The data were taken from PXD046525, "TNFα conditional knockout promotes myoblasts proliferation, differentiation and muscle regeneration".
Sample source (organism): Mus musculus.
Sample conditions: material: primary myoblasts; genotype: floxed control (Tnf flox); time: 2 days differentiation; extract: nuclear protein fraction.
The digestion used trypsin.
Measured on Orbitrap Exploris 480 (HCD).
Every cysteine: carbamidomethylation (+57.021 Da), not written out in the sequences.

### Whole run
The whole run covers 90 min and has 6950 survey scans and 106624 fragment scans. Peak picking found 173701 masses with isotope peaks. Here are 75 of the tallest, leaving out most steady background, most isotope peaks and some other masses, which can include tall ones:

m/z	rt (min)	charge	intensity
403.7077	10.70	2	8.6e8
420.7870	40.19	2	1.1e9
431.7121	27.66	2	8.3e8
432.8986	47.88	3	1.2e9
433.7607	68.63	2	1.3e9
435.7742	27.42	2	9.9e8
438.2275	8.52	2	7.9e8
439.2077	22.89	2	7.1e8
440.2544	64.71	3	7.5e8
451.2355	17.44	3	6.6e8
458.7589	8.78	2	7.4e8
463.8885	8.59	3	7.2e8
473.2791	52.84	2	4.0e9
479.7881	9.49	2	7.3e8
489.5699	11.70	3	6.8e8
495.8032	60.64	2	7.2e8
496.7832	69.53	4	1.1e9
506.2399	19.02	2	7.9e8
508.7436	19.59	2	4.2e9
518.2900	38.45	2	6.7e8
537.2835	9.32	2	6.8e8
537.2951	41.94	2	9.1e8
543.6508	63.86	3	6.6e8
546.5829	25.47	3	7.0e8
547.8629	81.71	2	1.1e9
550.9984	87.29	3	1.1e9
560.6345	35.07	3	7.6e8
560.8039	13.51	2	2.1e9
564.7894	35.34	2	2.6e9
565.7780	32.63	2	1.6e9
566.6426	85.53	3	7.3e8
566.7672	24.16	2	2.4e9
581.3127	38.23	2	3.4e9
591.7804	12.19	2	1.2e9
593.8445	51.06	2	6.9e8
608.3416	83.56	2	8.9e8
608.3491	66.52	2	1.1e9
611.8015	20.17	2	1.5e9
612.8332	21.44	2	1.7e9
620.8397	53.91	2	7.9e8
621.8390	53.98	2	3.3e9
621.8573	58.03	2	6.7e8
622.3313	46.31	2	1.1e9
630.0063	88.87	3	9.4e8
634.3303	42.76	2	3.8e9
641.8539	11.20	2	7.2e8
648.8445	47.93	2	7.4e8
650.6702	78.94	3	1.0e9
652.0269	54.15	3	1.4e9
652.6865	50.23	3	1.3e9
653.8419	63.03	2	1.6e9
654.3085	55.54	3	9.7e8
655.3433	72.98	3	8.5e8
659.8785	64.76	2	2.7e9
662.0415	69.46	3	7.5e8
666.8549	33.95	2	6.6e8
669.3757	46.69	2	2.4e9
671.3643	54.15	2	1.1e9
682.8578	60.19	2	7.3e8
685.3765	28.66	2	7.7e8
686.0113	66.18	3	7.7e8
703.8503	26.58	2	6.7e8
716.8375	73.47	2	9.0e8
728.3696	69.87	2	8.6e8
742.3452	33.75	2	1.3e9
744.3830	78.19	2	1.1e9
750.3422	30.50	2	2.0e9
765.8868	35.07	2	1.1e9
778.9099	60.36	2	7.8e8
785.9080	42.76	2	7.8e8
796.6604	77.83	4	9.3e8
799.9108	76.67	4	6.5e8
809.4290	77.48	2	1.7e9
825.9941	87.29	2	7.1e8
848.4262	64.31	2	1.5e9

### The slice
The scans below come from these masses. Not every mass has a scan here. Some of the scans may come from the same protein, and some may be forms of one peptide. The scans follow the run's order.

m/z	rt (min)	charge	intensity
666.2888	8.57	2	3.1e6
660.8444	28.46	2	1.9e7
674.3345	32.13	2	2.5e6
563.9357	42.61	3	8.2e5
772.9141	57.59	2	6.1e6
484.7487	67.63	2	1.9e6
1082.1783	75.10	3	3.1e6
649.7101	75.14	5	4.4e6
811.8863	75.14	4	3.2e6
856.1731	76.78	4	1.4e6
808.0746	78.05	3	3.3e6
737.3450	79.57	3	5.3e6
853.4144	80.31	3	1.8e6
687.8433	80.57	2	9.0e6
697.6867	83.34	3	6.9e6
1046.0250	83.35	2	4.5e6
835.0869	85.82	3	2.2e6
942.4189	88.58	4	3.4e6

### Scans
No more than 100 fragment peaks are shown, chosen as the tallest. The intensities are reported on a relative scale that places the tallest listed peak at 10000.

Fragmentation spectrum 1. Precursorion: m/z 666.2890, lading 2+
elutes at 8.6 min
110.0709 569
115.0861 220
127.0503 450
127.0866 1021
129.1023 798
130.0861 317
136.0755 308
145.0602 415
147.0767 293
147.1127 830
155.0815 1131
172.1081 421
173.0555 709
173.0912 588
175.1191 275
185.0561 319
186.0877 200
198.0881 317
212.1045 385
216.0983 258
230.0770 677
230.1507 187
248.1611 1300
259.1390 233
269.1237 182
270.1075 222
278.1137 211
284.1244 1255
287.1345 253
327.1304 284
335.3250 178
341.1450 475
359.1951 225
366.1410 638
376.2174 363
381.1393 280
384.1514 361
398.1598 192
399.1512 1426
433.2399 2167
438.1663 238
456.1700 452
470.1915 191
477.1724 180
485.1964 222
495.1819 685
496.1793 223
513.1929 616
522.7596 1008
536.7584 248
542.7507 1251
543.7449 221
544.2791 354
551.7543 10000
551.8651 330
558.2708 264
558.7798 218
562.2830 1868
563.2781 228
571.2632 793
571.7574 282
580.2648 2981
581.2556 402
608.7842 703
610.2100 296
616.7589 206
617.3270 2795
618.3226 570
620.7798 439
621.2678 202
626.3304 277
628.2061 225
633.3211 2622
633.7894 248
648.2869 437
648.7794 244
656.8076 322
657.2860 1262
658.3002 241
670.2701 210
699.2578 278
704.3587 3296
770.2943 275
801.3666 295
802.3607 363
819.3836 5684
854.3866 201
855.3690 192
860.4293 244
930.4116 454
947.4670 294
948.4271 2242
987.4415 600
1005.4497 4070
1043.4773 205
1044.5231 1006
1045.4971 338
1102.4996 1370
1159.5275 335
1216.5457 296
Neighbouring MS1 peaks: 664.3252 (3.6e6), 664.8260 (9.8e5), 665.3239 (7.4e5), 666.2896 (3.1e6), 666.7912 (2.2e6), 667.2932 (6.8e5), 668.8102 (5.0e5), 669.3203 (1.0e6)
Putative IDs:
  N(+0.98)GGPGEDAAEGQTK [99%]
Source protein: Cell growth-regulating nucleolar protein (Lyar, Q08288)
Annotation:
y1 +K 147.11
y2 +T 248.16
y3 +Q 376.22
y4 +G 433.24
y5 +E 562.28
y6 +A 633.32
y7 +A 704.36
y8 +D 819.38
y9 +E 948.43
y10 +G 1005.45
y11 +P 1102.50
y11²⁺ 551.75
y12 +G 1159.53
y12²⁺ 580.26
y13 +G 1216.55
b2 +N(+0.98)G 173.06
b3 +G 230.08
b4 +P 327.13
b5 +G 384.15
b6 +E 513.19
b8 +DA 699.26
b9 +A 770.29
y1-H2O 129.10
y1-NH3 130.09
y2-H2O 230.15
y3-NH3 359.20
y8-H2O 801.37
y8-NH3 802.36
y9-H2O 930.41
y10-H2O 987.44
y11-H2O²⁺ 542.75
y12-H2O²⁺ 571.26
y12-NH3²⁺ 571.76
b5-H2O 366.14
b6-H2O 495.18
b7-H2O 610.21
a2 145.06
a6 485.20
prec-H2O²⁺ 657.29
internal-GP-CO 127.09
internal-GP 155.08
internal-GQ 186.09
internal-GGP 212.10
internal-GGPG 269.12
internal-PGE 284.12
internal-GQT 287.13
internal-GPGE 341.15
internal-PGED 399.15
internal-PGEDA 470.19

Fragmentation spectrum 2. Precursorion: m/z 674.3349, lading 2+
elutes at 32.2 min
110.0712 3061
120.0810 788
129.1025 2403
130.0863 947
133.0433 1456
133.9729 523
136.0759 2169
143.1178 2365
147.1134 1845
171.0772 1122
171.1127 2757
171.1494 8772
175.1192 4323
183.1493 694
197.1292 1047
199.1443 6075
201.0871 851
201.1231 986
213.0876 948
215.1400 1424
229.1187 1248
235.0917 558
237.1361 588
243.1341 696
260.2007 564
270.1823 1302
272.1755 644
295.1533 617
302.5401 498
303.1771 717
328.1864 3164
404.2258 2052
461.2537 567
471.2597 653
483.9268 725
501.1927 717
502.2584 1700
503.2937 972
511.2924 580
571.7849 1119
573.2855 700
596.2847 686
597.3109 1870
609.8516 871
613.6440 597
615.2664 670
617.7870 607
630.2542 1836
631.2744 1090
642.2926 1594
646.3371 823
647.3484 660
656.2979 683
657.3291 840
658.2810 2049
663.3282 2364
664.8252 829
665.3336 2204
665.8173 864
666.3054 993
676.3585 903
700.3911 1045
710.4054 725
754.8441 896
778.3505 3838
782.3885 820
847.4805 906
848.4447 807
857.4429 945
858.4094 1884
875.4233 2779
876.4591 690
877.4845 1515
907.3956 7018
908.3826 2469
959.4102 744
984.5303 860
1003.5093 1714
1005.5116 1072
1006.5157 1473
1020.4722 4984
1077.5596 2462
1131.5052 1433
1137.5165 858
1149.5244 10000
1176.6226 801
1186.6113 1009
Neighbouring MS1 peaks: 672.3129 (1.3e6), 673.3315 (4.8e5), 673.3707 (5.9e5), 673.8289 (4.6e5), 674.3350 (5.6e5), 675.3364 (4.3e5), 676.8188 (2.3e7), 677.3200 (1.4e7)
Putative IDs:
  VVELEDCVTQR [99%]
Source protein: Golgin subfamily A member 4 (Golga4, Q91VW5)
Annotation:
y1 +R 175.12
y2 +Q 303.18
y3 +T 404.23
y4 +V 503.29
y5 +C 663.33
y6 +D 778.35
y7 +E 907.40
y8 +L 1020.47
y9 +E 1149.52
b2 +VV 199.14
b3 +E 328.19
y9-H2O 1131.51
a2 171.15
prec-H2O²⁺ 665.33
prec-NH3²⁺ 665.82
internal-VT 201.12
internal-EL-CO 215.14
internal-VE 229.12
internal-EL 243.13
imm. C(cam) 133.04

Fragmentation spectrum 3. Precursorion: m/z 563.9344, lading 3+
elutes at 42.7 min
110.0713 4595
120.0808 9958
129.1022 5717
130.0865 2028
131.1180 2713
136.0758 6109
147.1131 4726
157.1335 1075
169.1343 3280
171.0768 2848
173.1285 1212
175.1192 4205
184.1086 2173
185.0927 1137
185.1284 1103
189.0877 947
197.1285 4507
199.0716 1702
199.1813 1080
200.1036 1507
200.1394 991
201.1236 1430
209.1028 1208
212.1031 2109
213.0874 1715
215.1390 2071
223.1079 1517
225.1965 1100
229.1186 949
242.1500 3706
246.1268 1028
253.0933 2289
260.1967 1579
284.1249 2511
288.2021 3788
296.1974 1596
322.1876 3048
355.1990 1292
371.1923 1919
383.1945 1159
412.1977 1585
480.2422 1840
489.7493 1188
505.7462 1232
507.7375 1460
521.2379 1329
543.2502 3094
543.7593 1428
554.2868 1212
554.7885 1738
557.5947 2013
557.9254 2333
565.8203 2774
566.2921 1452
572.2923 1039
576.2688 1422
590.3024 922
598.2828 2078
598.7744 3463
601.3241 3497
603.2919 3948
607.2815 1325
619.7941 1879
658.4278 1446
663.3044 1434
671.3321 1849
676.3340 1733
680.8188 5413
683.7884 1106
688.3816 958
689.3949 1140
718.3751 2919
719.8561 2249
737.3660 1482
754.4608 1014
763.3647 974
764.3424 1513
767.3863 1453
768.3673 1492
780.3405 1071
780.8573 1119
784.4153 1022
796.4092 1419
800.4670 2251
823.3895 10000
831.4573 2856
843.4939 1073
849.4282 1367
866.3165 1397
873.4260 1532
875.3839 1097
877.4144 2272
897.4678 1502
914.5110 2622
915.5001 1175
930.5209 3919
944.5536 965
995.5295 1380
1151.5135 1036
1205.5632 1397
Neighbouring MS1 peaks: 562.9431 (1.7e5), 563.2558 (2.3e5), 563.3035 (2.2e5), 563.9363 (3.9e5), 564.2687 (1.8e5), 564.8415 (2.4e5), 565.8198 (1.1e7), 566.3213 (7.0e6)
Putative IDs:
  ESLFQAHIQDMNEK [99%]
Source protein: Golgin subfamily A member 4 (Golga4, Q91VW5)
Annotation:
y1 +K 147.11
y4 +MNE 521.24
y7 +IQD 877.41
y8²⁺ +H 507.74
y9²⁺ +A 543.25
y10²⁺ +Q 607.28
y11²⁺ +F 680.82
y12²⁺ +L 737.37
b6 676.33
y1-H2O 129.10
y1-NH3 130.09
y10-H2O²⁺ 598.28
y10-NH3²⁺ 598.77
b2-H2O 199.07
b10-H2O²⁺ 576.27
a2 189.09
prec-H2O³⁺ 557.93
internal-AHI 322.19
imm. H 110.07
imm. F 120.08

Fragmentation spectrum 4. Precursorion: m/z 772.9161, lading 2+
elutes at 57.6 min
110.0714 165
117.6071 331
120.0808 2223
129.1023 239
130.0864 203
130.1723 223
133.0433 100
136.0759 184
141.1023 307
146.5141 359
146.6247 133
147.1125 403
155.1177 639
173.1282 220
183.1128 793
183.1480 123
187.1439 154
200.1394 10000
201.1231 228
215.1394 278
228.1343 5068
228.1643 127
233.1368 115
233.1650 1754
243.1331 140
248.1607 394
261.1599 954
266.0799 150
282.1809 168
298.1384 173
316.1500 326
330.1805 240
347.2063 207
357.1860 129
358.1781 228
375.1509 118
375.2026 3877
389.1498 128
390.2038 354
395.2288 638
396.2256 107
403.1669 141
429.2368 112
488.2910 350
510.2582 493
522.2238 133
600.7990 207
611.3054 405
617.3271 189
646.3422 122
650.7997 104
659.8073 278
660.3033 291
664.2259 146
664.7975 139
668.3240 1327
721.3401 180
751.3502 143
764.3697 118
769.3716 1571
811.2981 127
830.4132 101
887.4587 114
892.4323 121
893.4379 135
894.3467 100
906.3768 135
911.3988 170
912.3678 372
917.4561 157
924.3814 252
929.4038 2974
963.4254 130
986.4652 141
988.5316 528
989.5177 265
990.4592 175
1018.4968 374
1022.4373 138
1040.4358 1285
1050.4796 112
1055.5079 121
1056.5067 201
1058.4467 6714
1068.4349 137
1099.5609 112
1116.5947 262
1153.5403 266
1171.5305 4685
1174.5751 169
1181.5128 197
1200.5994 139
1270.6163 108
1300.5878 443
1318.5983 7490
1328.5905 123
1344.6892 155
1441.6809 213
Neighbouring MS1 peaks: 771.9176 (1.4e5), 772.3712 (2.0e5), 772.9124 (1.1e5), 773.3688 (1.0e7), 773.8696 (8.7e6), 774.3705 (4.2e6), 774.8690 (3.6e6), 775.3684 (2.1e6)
Putative IDs:
  VTDLQTQLEELQK [90%]
Source protein: Golgin subfamily A member 4 (Golga4, Q91VW5)
Annotation:
y1 +K 147.11
y5 646.34
y8 +TQL 988.53
y9 +Q 1116.59
y11 +DL 1344.69
b2 +VT 201.12
b3 +D 316.15
b4 +L 429.24
y1-H2O 129.10
y1-NH3 130.09
y9-NH3 1099.56
b2-H2O 183.11
b3-H2O 298.14
b7-NH3 769.37
a2 173.13
Probable co-eluting peptide: NIFIECTGTDFTK (2+, m/z 773.37): b2 228.13, y2 248.16, b3 375.20, y3 395.23, y4 510.26, y5 611.31, b5 617.33, y6 668.32, y8 929.40, y9 1058.45, y10 1171.53, y11 1318.60

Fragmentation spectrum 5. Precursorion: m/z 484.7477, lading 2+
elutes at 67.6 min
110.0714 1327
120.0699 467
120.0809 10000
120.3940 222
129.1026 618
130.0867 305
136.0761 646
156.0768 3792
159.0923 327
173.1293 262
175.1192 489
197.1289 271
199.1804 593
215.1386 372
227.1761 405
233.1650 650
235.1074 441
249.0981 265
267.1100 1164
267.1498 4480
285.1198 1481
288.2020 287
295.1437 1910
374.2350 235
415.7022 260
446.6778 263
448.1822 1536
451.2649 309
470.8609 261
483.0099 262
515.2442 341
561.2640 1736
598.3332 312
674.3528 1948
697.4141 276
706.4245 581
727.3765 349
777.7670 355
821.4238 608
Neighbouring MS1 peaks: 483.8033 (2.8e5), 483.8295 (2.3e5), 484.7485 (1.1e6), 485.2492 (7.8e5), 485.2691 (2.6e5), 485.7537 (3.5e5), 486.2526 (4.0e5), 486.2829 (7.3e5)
Putative IDs:
  FFQEELR [90%]
Source protein: Zinc finger protein 941 (Zfp941, Q3URY5)
Annotation:
y1 +R 175.12
y2 +L 288.20
y5 +QEE 674.35
y6 +F 821.42
b2 +FF 295.14
a2 267.15
imm. F 120.08

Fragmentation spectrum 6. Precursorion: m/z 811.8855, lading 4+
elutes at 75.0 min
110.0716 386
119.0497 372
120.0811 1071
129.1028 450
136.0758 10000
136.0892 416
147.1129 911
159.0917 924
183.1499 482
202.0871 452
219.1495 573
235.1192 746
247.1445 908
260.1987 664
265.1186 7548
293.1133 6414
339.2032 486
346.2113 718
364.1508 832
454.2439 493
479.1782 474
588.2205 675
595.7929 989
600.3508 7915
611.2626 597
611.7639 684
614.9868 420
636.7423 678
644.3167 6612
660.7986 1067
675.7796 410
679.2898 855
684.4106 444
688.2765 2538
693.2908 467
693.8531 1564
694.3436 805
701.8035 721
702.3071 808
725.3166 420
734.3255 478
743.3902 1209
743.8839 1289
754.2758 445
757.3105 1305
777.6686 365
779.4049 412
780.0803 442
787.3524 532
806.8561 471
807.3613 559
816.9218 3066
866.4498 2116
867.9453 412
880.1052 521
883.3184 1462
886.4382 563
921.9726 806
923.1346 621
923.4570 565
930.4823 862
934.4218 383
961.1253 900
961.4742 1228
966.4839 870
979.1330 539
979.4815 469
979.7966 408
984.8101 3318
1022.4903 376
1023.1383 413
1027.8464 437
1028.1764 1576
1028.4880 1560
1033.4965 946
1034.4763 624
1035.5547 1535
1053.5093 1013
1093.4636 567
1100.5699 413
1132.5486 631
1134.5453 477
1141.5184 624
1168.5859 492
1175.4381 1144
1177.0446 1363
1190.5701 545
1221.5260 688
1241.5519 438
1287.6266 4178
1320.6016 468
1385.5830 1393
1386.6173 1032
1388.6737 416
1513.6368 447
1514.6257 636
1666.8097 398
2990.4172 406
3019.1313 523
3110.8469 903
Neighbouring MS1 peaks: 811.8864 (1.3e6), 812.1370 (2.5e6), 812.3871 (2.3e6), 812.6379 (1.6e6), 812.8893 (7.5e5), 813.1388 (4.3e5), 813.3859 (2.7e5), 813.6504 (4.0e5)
Putative IDs:
  YEADEWDHEPLQVFVVPHSHNDPGWLK [99%]
Source protein: Alpha-mannosidase 2 (Man2a1, P27046)
Annotation:
y1 +K 147.11
y2 +L 260.20
y5 +PGW 600.35
y8 +HND 966.48
y9 +S 1053.51
y10 +H 1190.57
y10²⁺ 595.79
y11 +P 1287.63
y11²⁺ 644.32
y12²⁺ +V 693.85
y13²⁺ +V 743.39
y14²⁺ +F 816.92
y15²⁺ +V 866.45
y16²⁺ +Q 930.48
y18²⁺ +PL 1035.55
y20²⁺ +HE 1168.59
y20³⁺ 779.40
y24³⁺ 961.13
y25³⁺ +A 984.81
b2 +YE 293.11
b3 +A 364.15
b4 +D 479.18
b9 1175.44
b9²⁺ 588.22
b10²⁺ +P 636.74
b11 +L 1385.58
b11²⁺ 693.29
b12 +Q 1513.64
b12²⁺ 757.31
b13²⁺ +V 806.86
y1-H2O 129.10
y16-NH3²⁺ 921.97
a2 265.12
internal-VF-CO 219.15
internal-PH 235.12
internal-VF 247.14
internal-PLQ 339.20
internal-VFV 346.21
internal-PGWL 454.24
internal-PLQVFV 684.41
imm. H 110.07
imm. F 120.08
imm. Y 136.08
imm. W 159.09
b13²⁺ iso1 807.36

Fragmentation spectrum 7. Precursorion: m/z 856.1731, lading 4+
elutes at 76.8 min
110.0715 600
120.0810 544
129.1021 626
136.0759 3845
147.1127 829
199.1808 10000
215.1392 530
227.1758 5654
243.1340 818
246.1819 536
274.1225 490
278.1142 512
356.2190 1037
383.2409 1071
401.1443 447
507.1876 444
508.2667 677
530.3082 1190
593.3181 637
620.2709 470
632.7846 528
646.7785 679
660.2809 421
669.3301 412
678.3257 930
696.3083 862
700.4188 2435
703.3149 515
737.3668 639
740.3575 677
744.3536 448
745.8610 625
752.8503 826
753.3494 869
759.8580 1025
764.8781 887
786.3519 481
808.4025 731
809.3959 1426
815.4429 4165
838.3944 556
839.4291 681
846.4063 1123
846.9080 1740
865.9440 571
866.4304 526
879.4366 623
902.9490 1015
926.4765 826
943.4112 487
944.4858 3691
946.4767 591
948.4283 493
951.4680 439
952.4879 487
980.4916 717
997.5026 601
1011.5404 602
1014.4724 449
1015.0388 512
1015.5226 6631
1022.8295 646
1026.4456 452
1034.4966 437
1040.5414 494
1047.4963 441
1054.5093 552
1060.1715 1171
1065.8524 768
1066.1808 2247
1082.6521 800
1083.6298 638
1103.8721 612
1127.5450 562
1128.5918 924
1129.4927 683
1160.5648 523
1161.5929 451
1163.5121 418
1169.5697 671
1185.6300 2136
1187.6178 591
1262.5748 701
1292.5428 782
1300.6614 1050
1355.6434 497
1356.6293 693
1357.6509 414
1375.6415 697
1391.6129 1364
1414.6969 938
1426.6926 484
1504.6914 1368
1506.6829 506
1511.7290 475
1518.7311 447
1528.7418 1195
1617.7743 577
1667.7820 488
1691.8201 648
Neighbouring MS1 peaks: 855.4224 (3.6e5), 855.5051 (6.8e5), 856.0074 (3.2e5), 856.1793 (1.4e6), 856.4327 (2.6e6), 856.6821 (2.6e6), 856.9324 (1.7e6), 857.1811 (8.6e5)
Putative IDs:
  ILESQSSSSHLADYVLYNNDGLAEN(+0.98)GIFHVK [99%]
Source protein: Alpha-mannosidase 2 (Man2a1, P27046)
Annotation:
y1 +K 147.11
y2 +V 246.18
y3 +H 383.24
y4 +F 530.31
y5³⁺ +I 215.14
y6 +G 700.42
y7 +N(+0.98) 815.44
y8 +E 944.49
y9 +A 1015.52
y9²⁺ 508.27
y10 +L 1128.59
y11 +G 1185.63
y11²⁺ 593.32
y12 +D 1300.66
y13 +N 1414.70
y14 +N 1528.74
y14²⁺ 764.88
y15 +Y 1691.82
y15²⁺ 846.41
y16²⁺ +L 902.95
y17²⁺ +V 952.49
y28³⁺ 1022.83
y29³⁺ +E 1065.85
b2 +IL 227.18
b3 +E 356.22
b11 1169.57
b13 +AD 1355.64
b13²⁺ 678.33
b14 +Y 1518.73
b14²⁺ 759.86
b15 +V 1617.77
b15²⁺ 809.40
b16²⁺ +L 865.94
y1-H2O 129.10
y8-H2O 926.48
y9-H2O 997.50
y14-NH3 1511.73
b13-H2O²⁺ 669.33
a2 199.18
internal-LE 243.13
internal-YN 278.11
internal-NNDG 401.14
internal-YNND 507.19
imm. H 110.07
imm. F 120.08
imm. Y 136.08
y15²⁺ iso1 846.91
y29³⁺ iso1 1066.18

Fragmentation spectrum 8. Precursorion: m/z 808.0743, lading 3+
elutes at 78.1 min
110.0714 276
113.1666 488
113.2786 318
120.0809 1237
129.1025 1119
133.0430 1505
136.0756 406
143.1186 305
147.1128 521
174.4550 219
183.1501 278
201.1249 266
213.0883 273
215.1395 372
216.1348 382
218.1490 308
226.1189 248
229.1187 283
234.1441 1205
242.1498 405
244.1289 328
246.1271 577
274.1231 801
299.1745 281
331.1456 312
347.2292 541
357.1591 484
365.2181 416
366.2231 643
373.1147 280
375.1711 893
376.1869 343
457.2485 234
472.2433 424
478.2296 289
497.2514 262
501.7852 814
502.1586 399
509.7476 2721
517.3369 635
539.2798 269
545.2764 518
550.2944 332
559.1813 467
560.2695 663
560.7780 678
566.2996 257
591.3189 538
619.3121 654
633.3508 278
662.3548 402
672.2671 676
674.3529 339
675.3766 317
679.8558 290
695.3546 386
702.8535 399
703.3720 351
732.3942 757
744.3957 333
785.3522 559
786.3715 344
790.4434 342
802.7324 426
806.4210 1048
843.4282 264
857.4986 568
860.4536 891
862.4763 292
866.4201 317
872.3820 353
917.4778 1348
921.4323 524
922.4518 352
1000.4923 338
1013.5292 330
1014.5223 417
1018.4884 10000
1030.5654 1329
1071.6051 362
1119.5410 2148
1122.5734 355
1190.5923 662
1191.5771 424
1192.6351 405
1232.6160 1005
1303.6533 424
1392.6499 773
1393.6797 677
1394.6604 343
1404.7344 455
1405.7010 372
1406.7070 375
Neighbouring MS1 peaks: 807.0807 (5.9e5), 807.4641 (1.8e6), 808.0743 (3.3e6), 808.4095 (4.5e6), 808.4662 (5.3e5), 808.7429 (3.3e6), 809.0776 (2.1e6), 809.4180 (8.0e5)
Putative IDs:
  IDKDFLQGICLTPDCEGIISK [99%]
Source protein: E3 ubiquitin-protein ligase TTC3 (Ttc3, O88196)
Annotation:
y1 +K 147.11
y2 +S 234.14
y3 +I 347.23
y5 +GI 517.34
y7 +CE 806.42
y8 +D 921.43
y9 +P 1018.49
y9²⁺ 509.75
y10 +T 1119.54
y10²⁺ 560.27
y11 +L 1232.62
y12 +C 1392.65
b2 +ID 229.12
b4 +KD 472.24
b5 +F 619.31
b6 +L 732.39
b7 +Q 860.45
b8 +G 917.48
b9 +I 1030.57
b10 +C 1190.59
b11 +L 1303.65
b12 +T 1404.73
b12²⁺ 702.85
y1-H2O 129.10
y2-H2O 216.13
y9-H2O 1000.49
b7-NH3 843.43
b9-NH3 1013.53
a2 201.12
a5 591.32
internal-PD 213.09
internal-LT 215.14
internal-LQ 242.15
internal-DK 244.13
internal-IC-CO 246.13
internal-IC 274.12
internal-LQG 299.17
internal-GIC 331.15
internal-CLT-H2O 357.16
internal-CLT 375.17
internal-DFL 376.19
internal-PDCE 502.16
internal-PDCEG 559.18
internal-PDCEGI 672.27
imm. F 120.08
imm. C(cam) 133.04

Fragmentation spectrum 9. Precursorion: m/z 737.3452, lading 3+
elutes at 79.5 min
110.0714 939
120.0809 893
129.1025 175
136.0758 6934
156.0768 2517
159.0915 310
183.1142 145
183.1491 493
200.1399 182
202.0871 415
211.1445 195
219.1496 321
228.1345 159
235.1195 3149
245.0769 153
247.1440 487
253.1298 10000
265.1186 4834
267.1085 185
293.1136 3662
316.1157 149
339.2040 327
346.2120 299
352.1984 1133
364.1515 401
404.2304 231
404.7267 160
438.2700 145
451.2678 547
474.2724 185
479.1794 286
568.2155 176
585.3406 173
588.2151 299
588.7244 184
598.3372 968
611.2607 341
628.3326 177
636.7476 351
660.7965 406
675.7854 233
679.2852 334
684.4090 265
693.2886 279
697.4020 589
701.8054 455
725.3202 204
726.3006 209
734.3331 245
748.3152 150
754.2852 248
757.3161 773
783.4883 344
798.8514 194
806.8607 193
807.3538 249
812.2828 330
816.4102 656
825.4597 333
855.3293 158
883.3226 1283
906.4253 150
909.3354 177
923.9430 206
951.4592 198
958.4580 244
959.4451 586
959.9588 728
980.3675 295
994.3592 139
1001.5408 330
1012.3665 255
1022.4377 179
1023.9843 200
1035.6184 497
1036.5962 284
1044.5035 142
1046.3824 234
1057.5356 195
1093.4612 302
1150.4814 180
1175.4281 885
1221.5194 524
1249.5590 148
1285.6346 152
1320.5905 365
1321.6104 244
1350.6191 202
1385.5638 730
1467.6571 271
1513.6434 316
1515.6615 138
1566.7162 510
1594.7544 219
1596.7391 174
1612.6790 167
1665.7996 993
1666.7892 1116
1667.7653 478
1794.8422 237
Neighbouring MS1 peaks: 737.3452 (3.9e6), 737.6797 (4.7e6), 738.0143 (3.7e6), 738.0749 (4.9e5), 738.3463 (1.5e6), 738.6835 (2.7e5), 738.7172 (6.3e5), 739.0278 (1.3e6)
Relative to scan 6, this peptide measures about 1034.50 Da lighter. Recurring here: scan 6's b9, b9²⁺, b10²⁺, b11, b11²⁺, b12, b12²⁺ and b13²⁺. Moved by the same mass: that scan's y10 to 156.08 (y1 here), y11 to 253.13 (y2 here).
Putative IDs:
  YEADEWDHEPLQVFVVPH [99%]
Source protein: Alpha-mannosidase 2 (Man2a1, P27046)
Annotation:
y1 +H 156.08
y2 +P 253.13
y3 +V 352.20
y4 +V 451.27
y5 +F 598.34
y6 +V 697.40
y7 +Q 825.46
y15²⁺ 923.94
y16²⁺ +A 959.45
y17²⁺ +E 1023.98
b2 +YE 293.11
b3 +A 364.15
b4 +D 479.18
b7 +EWD 909.34
b8 +H 1046.38
b9 +E 1175.43
b9²⁺ 588.22
b10²⁺ +P 636.75
b11 +L 1385.56
b11²⁺ 693.29
b12 +Q 1513.64
b12²⁺ 757.32
b13 +V 1612.68
b13²⁺ 806.86
y2-H2O 235.12
y7-NH3²⁺ 404.73
b12-H2O²⁺ 748.32
a2 265.12
internal-PL-CO 183.15
internal-QV-CO 200.14
internal-PL 211.14
internal-VF-CO 219.15
internal-QV 228.13
internal-DE 245.08
internal-VF 247.14
internal-HE 267.11
internal-EAD 316.12
internal-PLQ 339.20
internal-VFV 346.21
internal-PLQV 438.27
internal-QVFV 474.27
internal-EWDH 568.22
internal-PLQVF 585.34
internal-PLQVFV 684.41
imm. H 110.07
imm. F 120.08
imm. Y 136.08
imm. W 159.09

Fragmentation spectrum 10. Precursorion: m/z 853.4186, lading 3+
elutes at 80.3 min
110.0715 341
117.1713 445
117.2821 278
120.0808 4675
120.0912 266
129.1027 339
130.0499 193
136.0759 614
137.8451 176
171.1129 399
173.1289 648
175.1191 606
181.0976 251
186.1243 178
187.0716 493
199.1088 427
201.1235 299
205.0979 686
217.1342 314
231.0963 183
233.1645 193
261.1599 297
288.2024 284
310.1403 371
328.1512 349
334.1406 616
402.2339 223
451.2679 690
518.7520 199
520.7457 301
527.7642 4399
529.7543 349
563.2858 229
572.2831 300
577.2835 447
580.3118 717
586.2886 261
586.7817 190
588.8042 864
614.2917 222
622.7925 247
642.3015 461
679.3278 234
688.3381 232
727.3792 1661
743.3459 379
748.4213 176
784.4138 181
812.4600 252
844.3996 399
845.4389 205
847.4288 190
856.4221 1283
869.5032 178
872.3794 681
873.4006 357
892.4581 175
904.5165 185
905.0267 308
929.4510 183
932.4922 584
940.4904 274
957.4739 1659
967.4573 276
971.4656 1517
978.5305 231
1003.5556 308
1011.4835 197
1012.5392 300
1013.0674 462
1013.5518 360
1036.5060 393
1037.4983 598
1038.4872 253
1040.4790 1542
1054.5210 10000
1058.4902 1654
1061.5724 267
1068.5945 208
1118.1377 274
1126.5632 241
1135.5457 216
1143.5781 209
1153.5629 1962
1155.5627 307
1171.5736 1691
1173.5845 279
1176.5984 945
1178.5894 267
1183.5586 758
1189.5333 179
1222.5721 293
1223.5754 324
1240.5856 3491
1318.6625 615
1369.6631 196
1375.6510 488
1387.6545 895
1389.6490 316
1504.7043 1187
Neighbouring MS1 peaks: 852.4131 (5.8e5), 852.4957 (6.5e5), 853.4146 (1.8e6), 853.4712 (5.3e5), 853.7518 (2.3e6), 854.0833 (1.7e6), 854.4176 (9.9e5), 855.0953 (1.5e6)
Putative IDs:
  GGNLYHTEVSLFGEPTEFEYLR [90%]
Source protein: Golgin subfamily A member 4 (Golga4, Q91VW5)
Annotation:
y1 +R 175.12
y2 +L 288.20
y3 +Y 451.27
y4 +E 580.31
y5 +F 727.38
y6 +E 856.42
y7 +T 957.47
y8 +P 1054.52
y8²⁺ 527.76
y9 +E 1183.56
y10 +G 1240.59
y11 +F 1387.65
b6 642.30
b7 +T 743.35
b8 +E 872.38
b9 +V 971.47
b10 +S 1058.49
b10²⁺ 529.75
b11 +L 1171.57
b11²⁺ 586.29
b12 +F 1318.66
b13 +G 1375.65
b13²⁺ 688.34
b14 +E 1504.70
y4-NH3 563.29
y8-H2O 1036.51
y8-NH3 1037.50
y8-H2O²⁺ 518.75
y10-NH3 1223.58
y11-H2O 1369.66
b10-H2O 1040.48
b10-H2O²⁺ 520.75
b11-H2O 1153.56
b11-H2O²⁺ 577.28
b13-H2O²⁺ 679.33
a8 844.40
a11 1143.58
internal-PT-CO 171.11
internal-SL-CO 173.13
internal-PT-H2O 181.10
internal-GE 187.07
internal-PT 199.11
internal-SL 201.12
internal-FG 205.10
internal-TE 231.10
internal-LF-CO 233.16
internal-LF 261.16
internal-EPT-H2O 310.14
internal-EPT 328.15
internal-FGE 334.14
imm. H 110.07
imm. F 120.08
imm. Y 136.08

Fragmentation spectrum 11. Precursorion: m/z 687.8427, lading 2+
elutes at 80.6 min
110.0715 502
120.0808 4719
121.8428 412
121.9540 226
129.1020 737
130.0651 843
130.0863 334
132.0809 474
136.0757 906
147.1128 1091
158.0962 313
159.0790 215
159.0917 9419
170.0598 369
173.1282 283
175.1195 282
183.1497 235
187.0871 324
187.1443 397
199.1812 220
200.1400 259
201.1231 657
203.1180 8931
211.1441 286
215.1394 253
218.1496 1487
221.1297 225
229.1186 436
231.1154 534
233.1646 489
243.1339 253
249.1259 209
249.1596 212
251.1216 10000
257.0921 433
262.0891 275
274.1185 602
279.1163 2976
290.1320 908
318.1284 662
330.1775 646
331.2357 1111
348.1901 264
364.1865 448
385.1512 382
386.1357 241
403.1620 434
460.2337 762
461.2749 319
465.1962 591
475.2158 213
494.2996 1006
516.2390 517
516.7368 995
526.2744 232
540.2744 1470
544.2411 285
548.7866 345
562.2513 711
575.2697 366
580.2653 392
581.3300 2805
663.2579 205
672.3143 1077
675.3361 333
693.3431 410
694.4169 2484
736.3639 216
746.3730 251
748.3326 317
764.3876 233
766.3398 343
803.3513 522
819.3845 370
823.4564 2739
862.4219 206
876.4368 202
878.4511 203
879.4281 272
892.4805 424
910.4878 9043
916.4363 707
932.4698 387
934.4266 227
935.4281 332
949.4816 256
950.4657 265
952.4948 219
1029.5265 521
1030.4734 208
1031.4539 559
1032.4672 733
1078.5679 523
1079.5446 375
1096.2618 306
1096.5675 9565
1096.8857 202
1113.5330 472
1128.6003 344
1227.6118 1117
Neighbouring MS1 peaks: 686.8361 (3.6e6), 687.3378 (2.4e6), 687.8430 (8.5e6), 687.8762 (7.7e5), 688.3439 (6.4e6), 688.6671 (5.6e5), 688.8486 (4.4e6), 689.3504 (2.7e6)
Putative IDs:
  FMWSEISYLAK [99%]
Source protein: Alpha-mannosidase 2 (Man2a1, P27046)
Annotation:
y1 +K 147.11
y2 +A 218.15
y3 +L 331.24
y4 +Y 494.30
y5 +S 581.33
y6 +I 694.42
y7 +E 823.46
y8 +S 910.49
y9 +W 1096.57
y9²⁺ 548.79
y10 +M 1227.61
b2 +FM 279.12
b3 +W 465.20
y1-H2O 129.10
y1-NH3 130.09
y2-H2O 200.14
y2-NH3 201.12
y8-H2O 892.48
y9-NH3 1079.54
y9-NH3²⁺ 540.27
b5-H2O 663.26
a2 251.12
internal-EI-CO 215.14
internal-EI 243.13
internal-WS 274.12
internal-MW-CO 290.13
internal-MW 318.13
internal-YLA 348.19
internal-ISY 364.19
internal-WSE-H2O 385.15
internal-WSE 403.16
imm. F 120.08
imm. Y 136.08
imm. W 159.09

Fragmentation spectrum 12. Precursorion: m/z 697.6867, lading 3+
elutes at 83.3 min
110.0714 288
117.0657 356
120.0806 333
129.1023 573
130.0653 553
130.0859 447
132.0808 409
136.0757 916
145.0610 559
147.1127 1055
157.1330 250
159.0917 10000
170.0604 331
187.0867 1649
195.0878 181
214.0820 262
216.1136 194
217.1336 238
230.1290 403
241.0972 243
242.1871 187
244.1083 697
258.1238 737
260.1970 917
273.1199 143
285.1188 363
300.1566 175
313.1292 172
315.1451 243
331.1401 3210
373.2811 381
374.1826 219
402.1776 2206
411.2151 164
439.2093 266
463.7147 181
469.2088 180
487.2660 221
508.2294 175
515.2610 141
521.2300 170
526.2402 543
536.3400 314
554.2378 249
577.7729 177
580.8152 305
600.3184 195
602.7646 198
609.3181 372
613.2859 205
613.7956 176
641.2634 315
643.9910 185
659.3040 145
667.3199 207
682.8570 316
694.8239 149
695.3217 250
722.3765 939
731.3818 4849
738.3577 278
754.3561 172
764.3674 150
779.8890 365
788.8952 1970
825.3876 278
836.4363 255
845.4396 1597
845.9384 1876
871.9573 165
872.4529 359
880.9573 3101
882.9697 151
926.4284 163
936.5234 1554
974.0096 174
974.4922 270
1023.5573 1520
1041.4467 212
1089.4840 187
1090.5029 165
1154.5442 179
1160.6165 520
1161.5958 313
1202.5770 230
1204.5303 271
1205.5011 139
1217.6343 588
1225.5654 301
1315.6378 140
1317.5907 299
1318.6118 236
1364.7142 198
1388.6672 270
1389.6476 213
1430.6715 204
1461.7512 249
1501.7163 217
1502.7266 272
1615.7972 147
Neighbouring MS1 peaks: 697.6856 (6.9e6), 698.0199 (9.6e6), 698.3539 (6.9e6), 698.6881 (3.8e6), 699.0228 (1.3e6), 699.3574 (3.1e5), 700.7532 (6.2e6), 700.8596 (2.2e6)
Putative IDs:
  SGWAIDPFGHSPTMAYLLK [99%]
Source protein: Alpha-mannosidase 2 (Man2a1, P27046)
Annotation:
y1 +K 147.11
y2 +L 260.20
y3 +L 373.28
y4 +Y 536.34
y8 936.52
y9 +S 1023.56
y10 +H 1160.62
y10²⁺ 580.82
y11 +G 1217.63
y11²⁺ 609.32
y12 +F 1364.71
y12²⁺ 682.86
y13 +P 1461.75
y13²⁺ 731.38
y14²⁺ +D 788.90
y15²⁺ +I 845.44
y16²⁺ +A 880.96
b2 +SG 145.06
b3 +W 331.14
b4 +A 402.18
b5 +I 515.26
y1-H2O 129.10
y1-NH3 130.09
y2-H2O 242.19
y11-H2O²⁺ 600.32
y13-H2O²⁺ 722.38
y14-H2O²⁺ 779.89
y15-H2O²⁺ 836.44
y16-H2O²⁺ 871.96
b3-H2O 313.13
a2 117.07
a4 374.18
a5 487.27
internal-GH 195.09
internal-GW-CO 216.11
internal-WA-CO 230.13
internal-GW 244.11
internal-WA 258.12
internal-AID 300.16
internal-GWA 315.15
internal-PFGH 439.21
internal-PFGHS 526.24
imm. H 110.07
imm. F 120.08
imm. Y 136.08
imm. W 159.09
y15²⁺ iso1 845.94

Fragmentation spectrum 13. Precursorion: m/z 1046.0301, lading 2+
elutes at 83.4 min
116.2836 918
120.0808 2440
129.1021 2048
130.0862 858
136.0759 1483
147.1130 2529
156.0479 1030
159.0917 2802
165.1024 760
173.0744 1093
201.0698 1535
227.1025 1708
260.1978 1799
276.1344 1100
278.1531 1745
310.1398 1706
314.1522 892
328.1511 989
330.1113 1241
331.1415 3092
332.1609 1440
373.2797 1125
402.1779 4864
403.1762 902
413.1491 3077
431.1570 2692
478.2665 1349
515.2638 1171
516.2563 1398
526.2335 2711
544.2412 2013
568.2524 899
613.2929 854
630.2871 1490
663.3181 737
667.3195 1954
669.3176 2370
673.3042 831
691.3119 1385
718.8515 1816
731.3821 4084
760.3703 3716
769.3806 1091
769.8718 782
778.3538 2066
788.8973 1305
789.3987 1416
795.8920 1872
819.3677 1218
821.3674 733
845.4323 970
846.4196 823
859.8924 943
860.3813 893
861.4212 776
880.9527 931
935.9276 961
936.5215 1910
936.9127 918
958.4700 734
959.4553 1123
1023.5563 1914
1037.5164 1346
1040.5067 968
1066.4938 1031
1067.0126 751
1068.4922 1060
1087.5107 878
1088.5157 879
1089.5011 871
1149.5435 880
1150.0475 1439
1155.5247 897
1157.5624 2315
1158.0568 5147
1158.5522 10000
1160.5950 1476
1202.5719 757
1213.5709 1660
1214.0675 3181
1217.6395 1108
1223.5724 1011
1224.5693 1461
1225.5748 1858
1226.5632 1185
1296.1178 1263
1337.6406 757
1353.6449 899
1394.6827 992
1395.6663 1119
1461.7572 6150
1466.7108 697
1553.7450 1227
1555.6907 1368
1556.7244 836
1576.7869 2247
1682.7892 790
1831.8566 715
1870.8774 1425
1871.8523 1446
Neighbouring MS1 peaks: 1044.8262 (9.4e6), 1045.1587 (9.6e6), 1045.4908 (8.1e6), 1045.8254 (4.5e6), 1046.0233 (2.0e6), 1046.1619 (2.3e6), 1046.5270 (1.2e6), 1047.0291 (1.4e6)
The same neutral mass as scan 12, at another charge and at about the same time. Shared peaks include scan 12's y8, y9, y11, y13, y13²⁺, y14²⁺, y15²⁺ and y16²⁺.
Putative IDs:
  SGWAIDPFGHSPTMAYLLK [90%]
Source protein: Alpha-mannosidase 2 (Man2a1, P27046)
Annotation:
y1 +K 147.11
y2 +L 260.20
y3 +L 373.28
y8 936.52
y9 +S 1023.56
y11 +GH 1217.64
y13 +PF 1461.76
y13²⁺ 731.38
y14 +D 1576.79
y14²⁺ 788.90
y15²⁺ +I 845.43
y16²⁺ +A 880.95
b3 +SGW 331.14
b4 +A 402.18
b5 +I 515.26
b6 +D 630.29
b10 1068.49
b11 +S 1155.52
b13 +PT 1353.64
b15 +MA 1555.69
b15²⁺ 778.35
b16²⁺ +Y 859.89
b17 +L 1831.86
y1-H2O 129.10
y1-NH3 130.09
prec-NH3²⁺ 1037.52
imm. F 120.08
imm. Y 136.08
imm. W 159.09
y14²⁺ iso1 789.40

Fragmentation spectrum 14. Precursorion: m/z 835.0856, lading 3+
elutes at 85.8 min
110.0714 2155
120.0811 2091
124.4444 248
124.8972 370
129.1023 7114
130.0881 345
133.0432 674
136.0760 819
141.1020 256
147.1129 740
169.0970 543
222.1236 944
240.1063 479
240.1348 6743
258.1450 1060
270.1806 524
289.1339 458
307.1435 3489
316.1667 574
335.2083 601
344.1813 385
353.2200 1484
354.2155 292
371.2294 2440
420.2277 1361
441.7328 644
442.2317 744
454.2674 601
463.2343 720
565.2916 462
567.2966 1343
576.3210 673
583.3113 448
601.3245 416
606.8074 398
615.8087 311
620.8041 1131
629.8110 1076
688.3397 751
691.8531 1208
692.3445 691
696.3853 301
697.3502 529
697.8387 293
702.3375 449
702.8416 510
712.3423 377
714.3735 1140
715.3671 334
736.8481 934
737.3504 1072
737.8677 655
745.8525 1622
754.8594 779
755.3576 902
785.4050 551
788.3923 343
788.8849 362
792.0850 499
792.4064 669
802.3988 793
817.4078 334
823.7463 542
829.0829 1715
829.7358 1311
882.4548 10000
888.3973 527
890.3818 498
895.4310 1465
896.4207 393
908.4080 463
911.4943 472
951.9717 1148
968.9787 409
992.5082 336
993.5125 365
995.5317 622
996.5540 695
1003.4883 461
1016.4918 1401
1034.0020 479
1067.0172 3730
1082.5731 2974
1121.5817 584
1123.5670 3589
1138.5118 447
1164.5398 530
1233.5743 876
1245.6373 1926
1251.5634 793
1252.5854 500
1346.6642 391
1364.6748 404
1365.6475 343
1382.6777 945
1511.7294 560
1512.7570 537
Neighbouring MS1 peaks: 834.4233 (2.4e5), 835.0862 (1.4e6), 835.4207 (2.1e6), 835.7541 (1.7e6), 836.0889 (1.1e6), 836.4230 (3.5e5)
Putative IDs:
  EKLTELMFEHYSIPAFFLCK [99%]
Source protein: Actin-like protein 6A (Actl6a, Q9Z2N8)
Annotation:
y1 +K 147.11
y2 +C 307.14
y3 +L 420.23
y4 +F 567.30
y5 +F 714.37
y6 +A 785.41
y7 +P 882.45
y7²⁺ 441.73
y8 +I 995.53
y9 +S 1082.57
y10 +Y 1245.64
y11 +H 1382.68
y11²⁺ 691.85
y12 +E 1511.73
y15²⁺ +LMF 951.97
y16²⁺ +E 1016.49
y17²⁺ +T 1067.02
y18²⁺ +L 1123.57
b2 +EK 258.15
b3 +L 371.23
b5 +TE 601.32
b8 +LMF 992.51
b10²⁺ +EH 629.81
b12²⁺ +YS 754.86
b16²⁺ 968.98
y1-H2O 129.10
y1-NH3 130.09
y2-H2O 289.13
y11-H2O 1364.67
y11-NH3 1365.65
b2-H2O 240.13
b3-H2O 353.22
b4-H2O 454.27
b5-H2O 583.31
b6-H2O 696.39
b10-H2O²⁺ 620.80
b11-H2O²⁺ 702.34
b12-H2O²⁺ 745.85
b13-H2O²⁺ 802.40
b17-NH3²⁺ 1034.00
prec-H2O³⁺ 829.08
internal-PA-CO 141.10
internal-PA 169.10
internal-PAF 316.17
internal-LTE 344.18
internal-PAFF 463.23
internal-PAFFL 576.32
imm. H 110.07
imm. F 120.08
imm. C(cam) 133.04
imm. Y 136.08
b11-H2O²⁺ iso1 702.84
b12²⁺ iso1 755.36
b8 iso1 993.51

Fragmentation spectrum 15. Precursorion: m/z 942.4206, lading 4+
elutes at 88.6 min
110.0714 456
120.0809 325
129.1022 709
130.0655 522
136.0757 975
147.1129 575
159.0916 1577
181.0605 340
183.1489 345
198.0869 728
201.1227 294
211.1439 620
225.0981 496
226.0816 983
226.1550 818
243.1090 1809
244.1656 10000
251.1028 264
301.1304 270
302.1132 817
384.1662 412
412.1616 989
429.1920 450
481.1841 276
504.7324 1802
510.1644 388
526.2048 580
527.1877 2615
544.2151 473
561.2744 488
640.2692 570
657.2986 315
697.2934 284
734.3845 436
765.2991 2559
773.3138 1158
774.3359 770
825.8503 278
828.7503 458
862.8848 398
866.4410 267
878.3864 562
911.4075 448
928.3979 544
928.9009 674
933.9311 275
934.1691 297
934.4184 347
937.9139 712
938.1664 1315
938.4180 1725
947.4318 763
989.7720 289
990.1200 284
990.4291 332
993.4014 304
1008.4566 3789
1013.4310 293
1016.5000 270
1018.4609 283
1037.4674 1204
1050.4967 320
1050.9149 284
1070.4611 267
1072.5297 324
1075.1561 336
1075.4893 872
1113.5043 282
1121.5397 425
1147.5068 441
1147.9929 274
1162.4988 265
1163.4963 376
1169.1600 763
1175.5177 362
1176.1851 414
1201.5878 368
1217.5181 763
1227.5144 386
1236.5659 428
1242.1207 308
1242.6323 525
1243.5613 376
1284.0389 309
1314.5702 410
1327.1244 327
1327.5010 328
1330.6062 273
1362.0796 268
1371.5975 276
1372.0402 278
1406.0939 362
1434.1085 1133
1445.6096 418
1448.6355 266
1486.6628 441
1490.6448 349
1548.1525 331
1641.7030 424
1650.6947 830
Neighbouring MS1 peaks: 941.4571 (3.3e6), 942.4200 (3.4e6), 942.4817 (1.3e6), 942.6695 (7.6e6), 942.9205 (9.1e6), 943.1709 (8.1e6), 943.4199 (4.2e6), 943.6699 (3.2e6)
Putative IDs:
  QNWDLGSATDILCHMMPFYSYDIPHTCGPDPK [90%]
Source protein: Alpha-mannosidase 2 (Man2a1, P27046)
Annotation:
y1 +K 147.11
y2 +P 244.17
y8 911.41
y9 +P 1008.46
y9²⁺ 504.73
y10 +I 1121.54
y10²⁺ 561.27
y11 +D 1236.57
y13 +SY 1486.66
y16²⁺ +PFY 947.43
y27³⁺ 1037.47
y28³⁺ +L 1075.16
y29³⁺ +D 1113.50
y30³⁺ +W 1175.52
b2 +QN 243.11
b3 +W 429.19
b4 +D 544.22
b5 +L 657.30
y1-H2O 129.10
y2-H2O 226.16
y16-H2O²⁺ 938.42
b2-H2O 225.10
b2-NH3 226.08
b3-NH3 412.16
b4-H2O 526.20
b4-NH3 527.19
b5-NH3 640.27
b6-NH3 697.29
b10-H2O 1070.46
b15-H2O²⁺ 862.88
b16-H2O²⁺ 928.40
b16-NH3²⁺ 928.90
b23-NH3²⁺ 1371.60
prec-H2O⁴⁺ 937.91
prec-NH3⁴⁺ 938.17
internal-IP-CO 183.15
internal-IP 211.14
internal-YS 251.10
internal-NW 301.13
internal-WD 302.11
internal-PFYSYD 773.31
imm. H 110.07
imm. F 120.08
imm. Y 136.08
imm. W 159.09
y28³⁺ iso1 1075.49

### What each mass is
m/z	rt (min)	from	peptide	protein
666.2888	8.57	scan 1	N(+0.98)GGPGEDAAEGQTK	Lyar
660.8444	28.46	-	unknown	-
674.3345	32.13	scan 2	VVELEDCVTQR	Golga4
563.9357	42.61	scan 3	ESLFQAHIQDMNEK	Golga4
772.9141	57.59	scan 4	VTDLQTQLEELQK	Golga4
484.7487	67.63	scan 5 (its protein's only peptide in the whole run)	FFQEELR	Zfp941 (rests on one peptide)
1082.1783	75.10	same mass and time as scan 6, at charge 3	YEADEWDHEPLQVFVVPHSHNDPGWLK	Man2a1
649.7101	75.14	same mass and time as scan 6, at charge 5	YEADEWDHEPLQVFVVPHSHNDPGWLK	Man2a1
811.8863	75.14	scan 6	YEADEWDHEPLQVFVVPHSHNDPGWLK	Man2a1
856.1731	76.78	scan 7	ILESQSSSSHLADYVLYNNDGLAEN(+0.98)GIFHVK	Man2a1
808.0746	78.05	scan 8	IDKDFLQGICLTPDCEGIISK	Ttc3
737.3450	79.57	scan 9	YEADEWDHEPLQVFVVPH	Man2a1
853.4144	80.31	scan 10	GGNLYHTEVSLFGEPTEFEYLR	Golga4
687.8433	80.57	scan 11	FMWSEISYLAK	Man2a1
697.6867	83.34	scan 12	SGWAIDPFGHSPTMAYLLK	Man2a1
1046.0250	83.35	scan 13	SGWAIDPFGHSPTMAYLLK	Man2a1
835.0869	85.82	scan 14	EKLTELMFEHYSIPAFFLCK	Actl6a
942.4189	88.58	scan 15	QNWDLGSATDILCHMMPFYSYDIPHTCGPDPK	Man2a1

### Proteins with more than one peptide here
- Scans 2, 3, 4 and 10: 4 peptides of Golgin subfamily A member 4 (Golga4, Q91VW5). These scans cover residues 681-694, 1542-1552, 2085-2097 and 2168-2189 of its 2238 residues.
- Scans 6, 7, 9, 11, 12, 13 and 15: 6 peptides of Alpha-mannosidase 2 (Man2a1, P27046). These scans cover residues 155-181, 210-220, 283-301, 333-364 and 720-750 of its 1150 residues.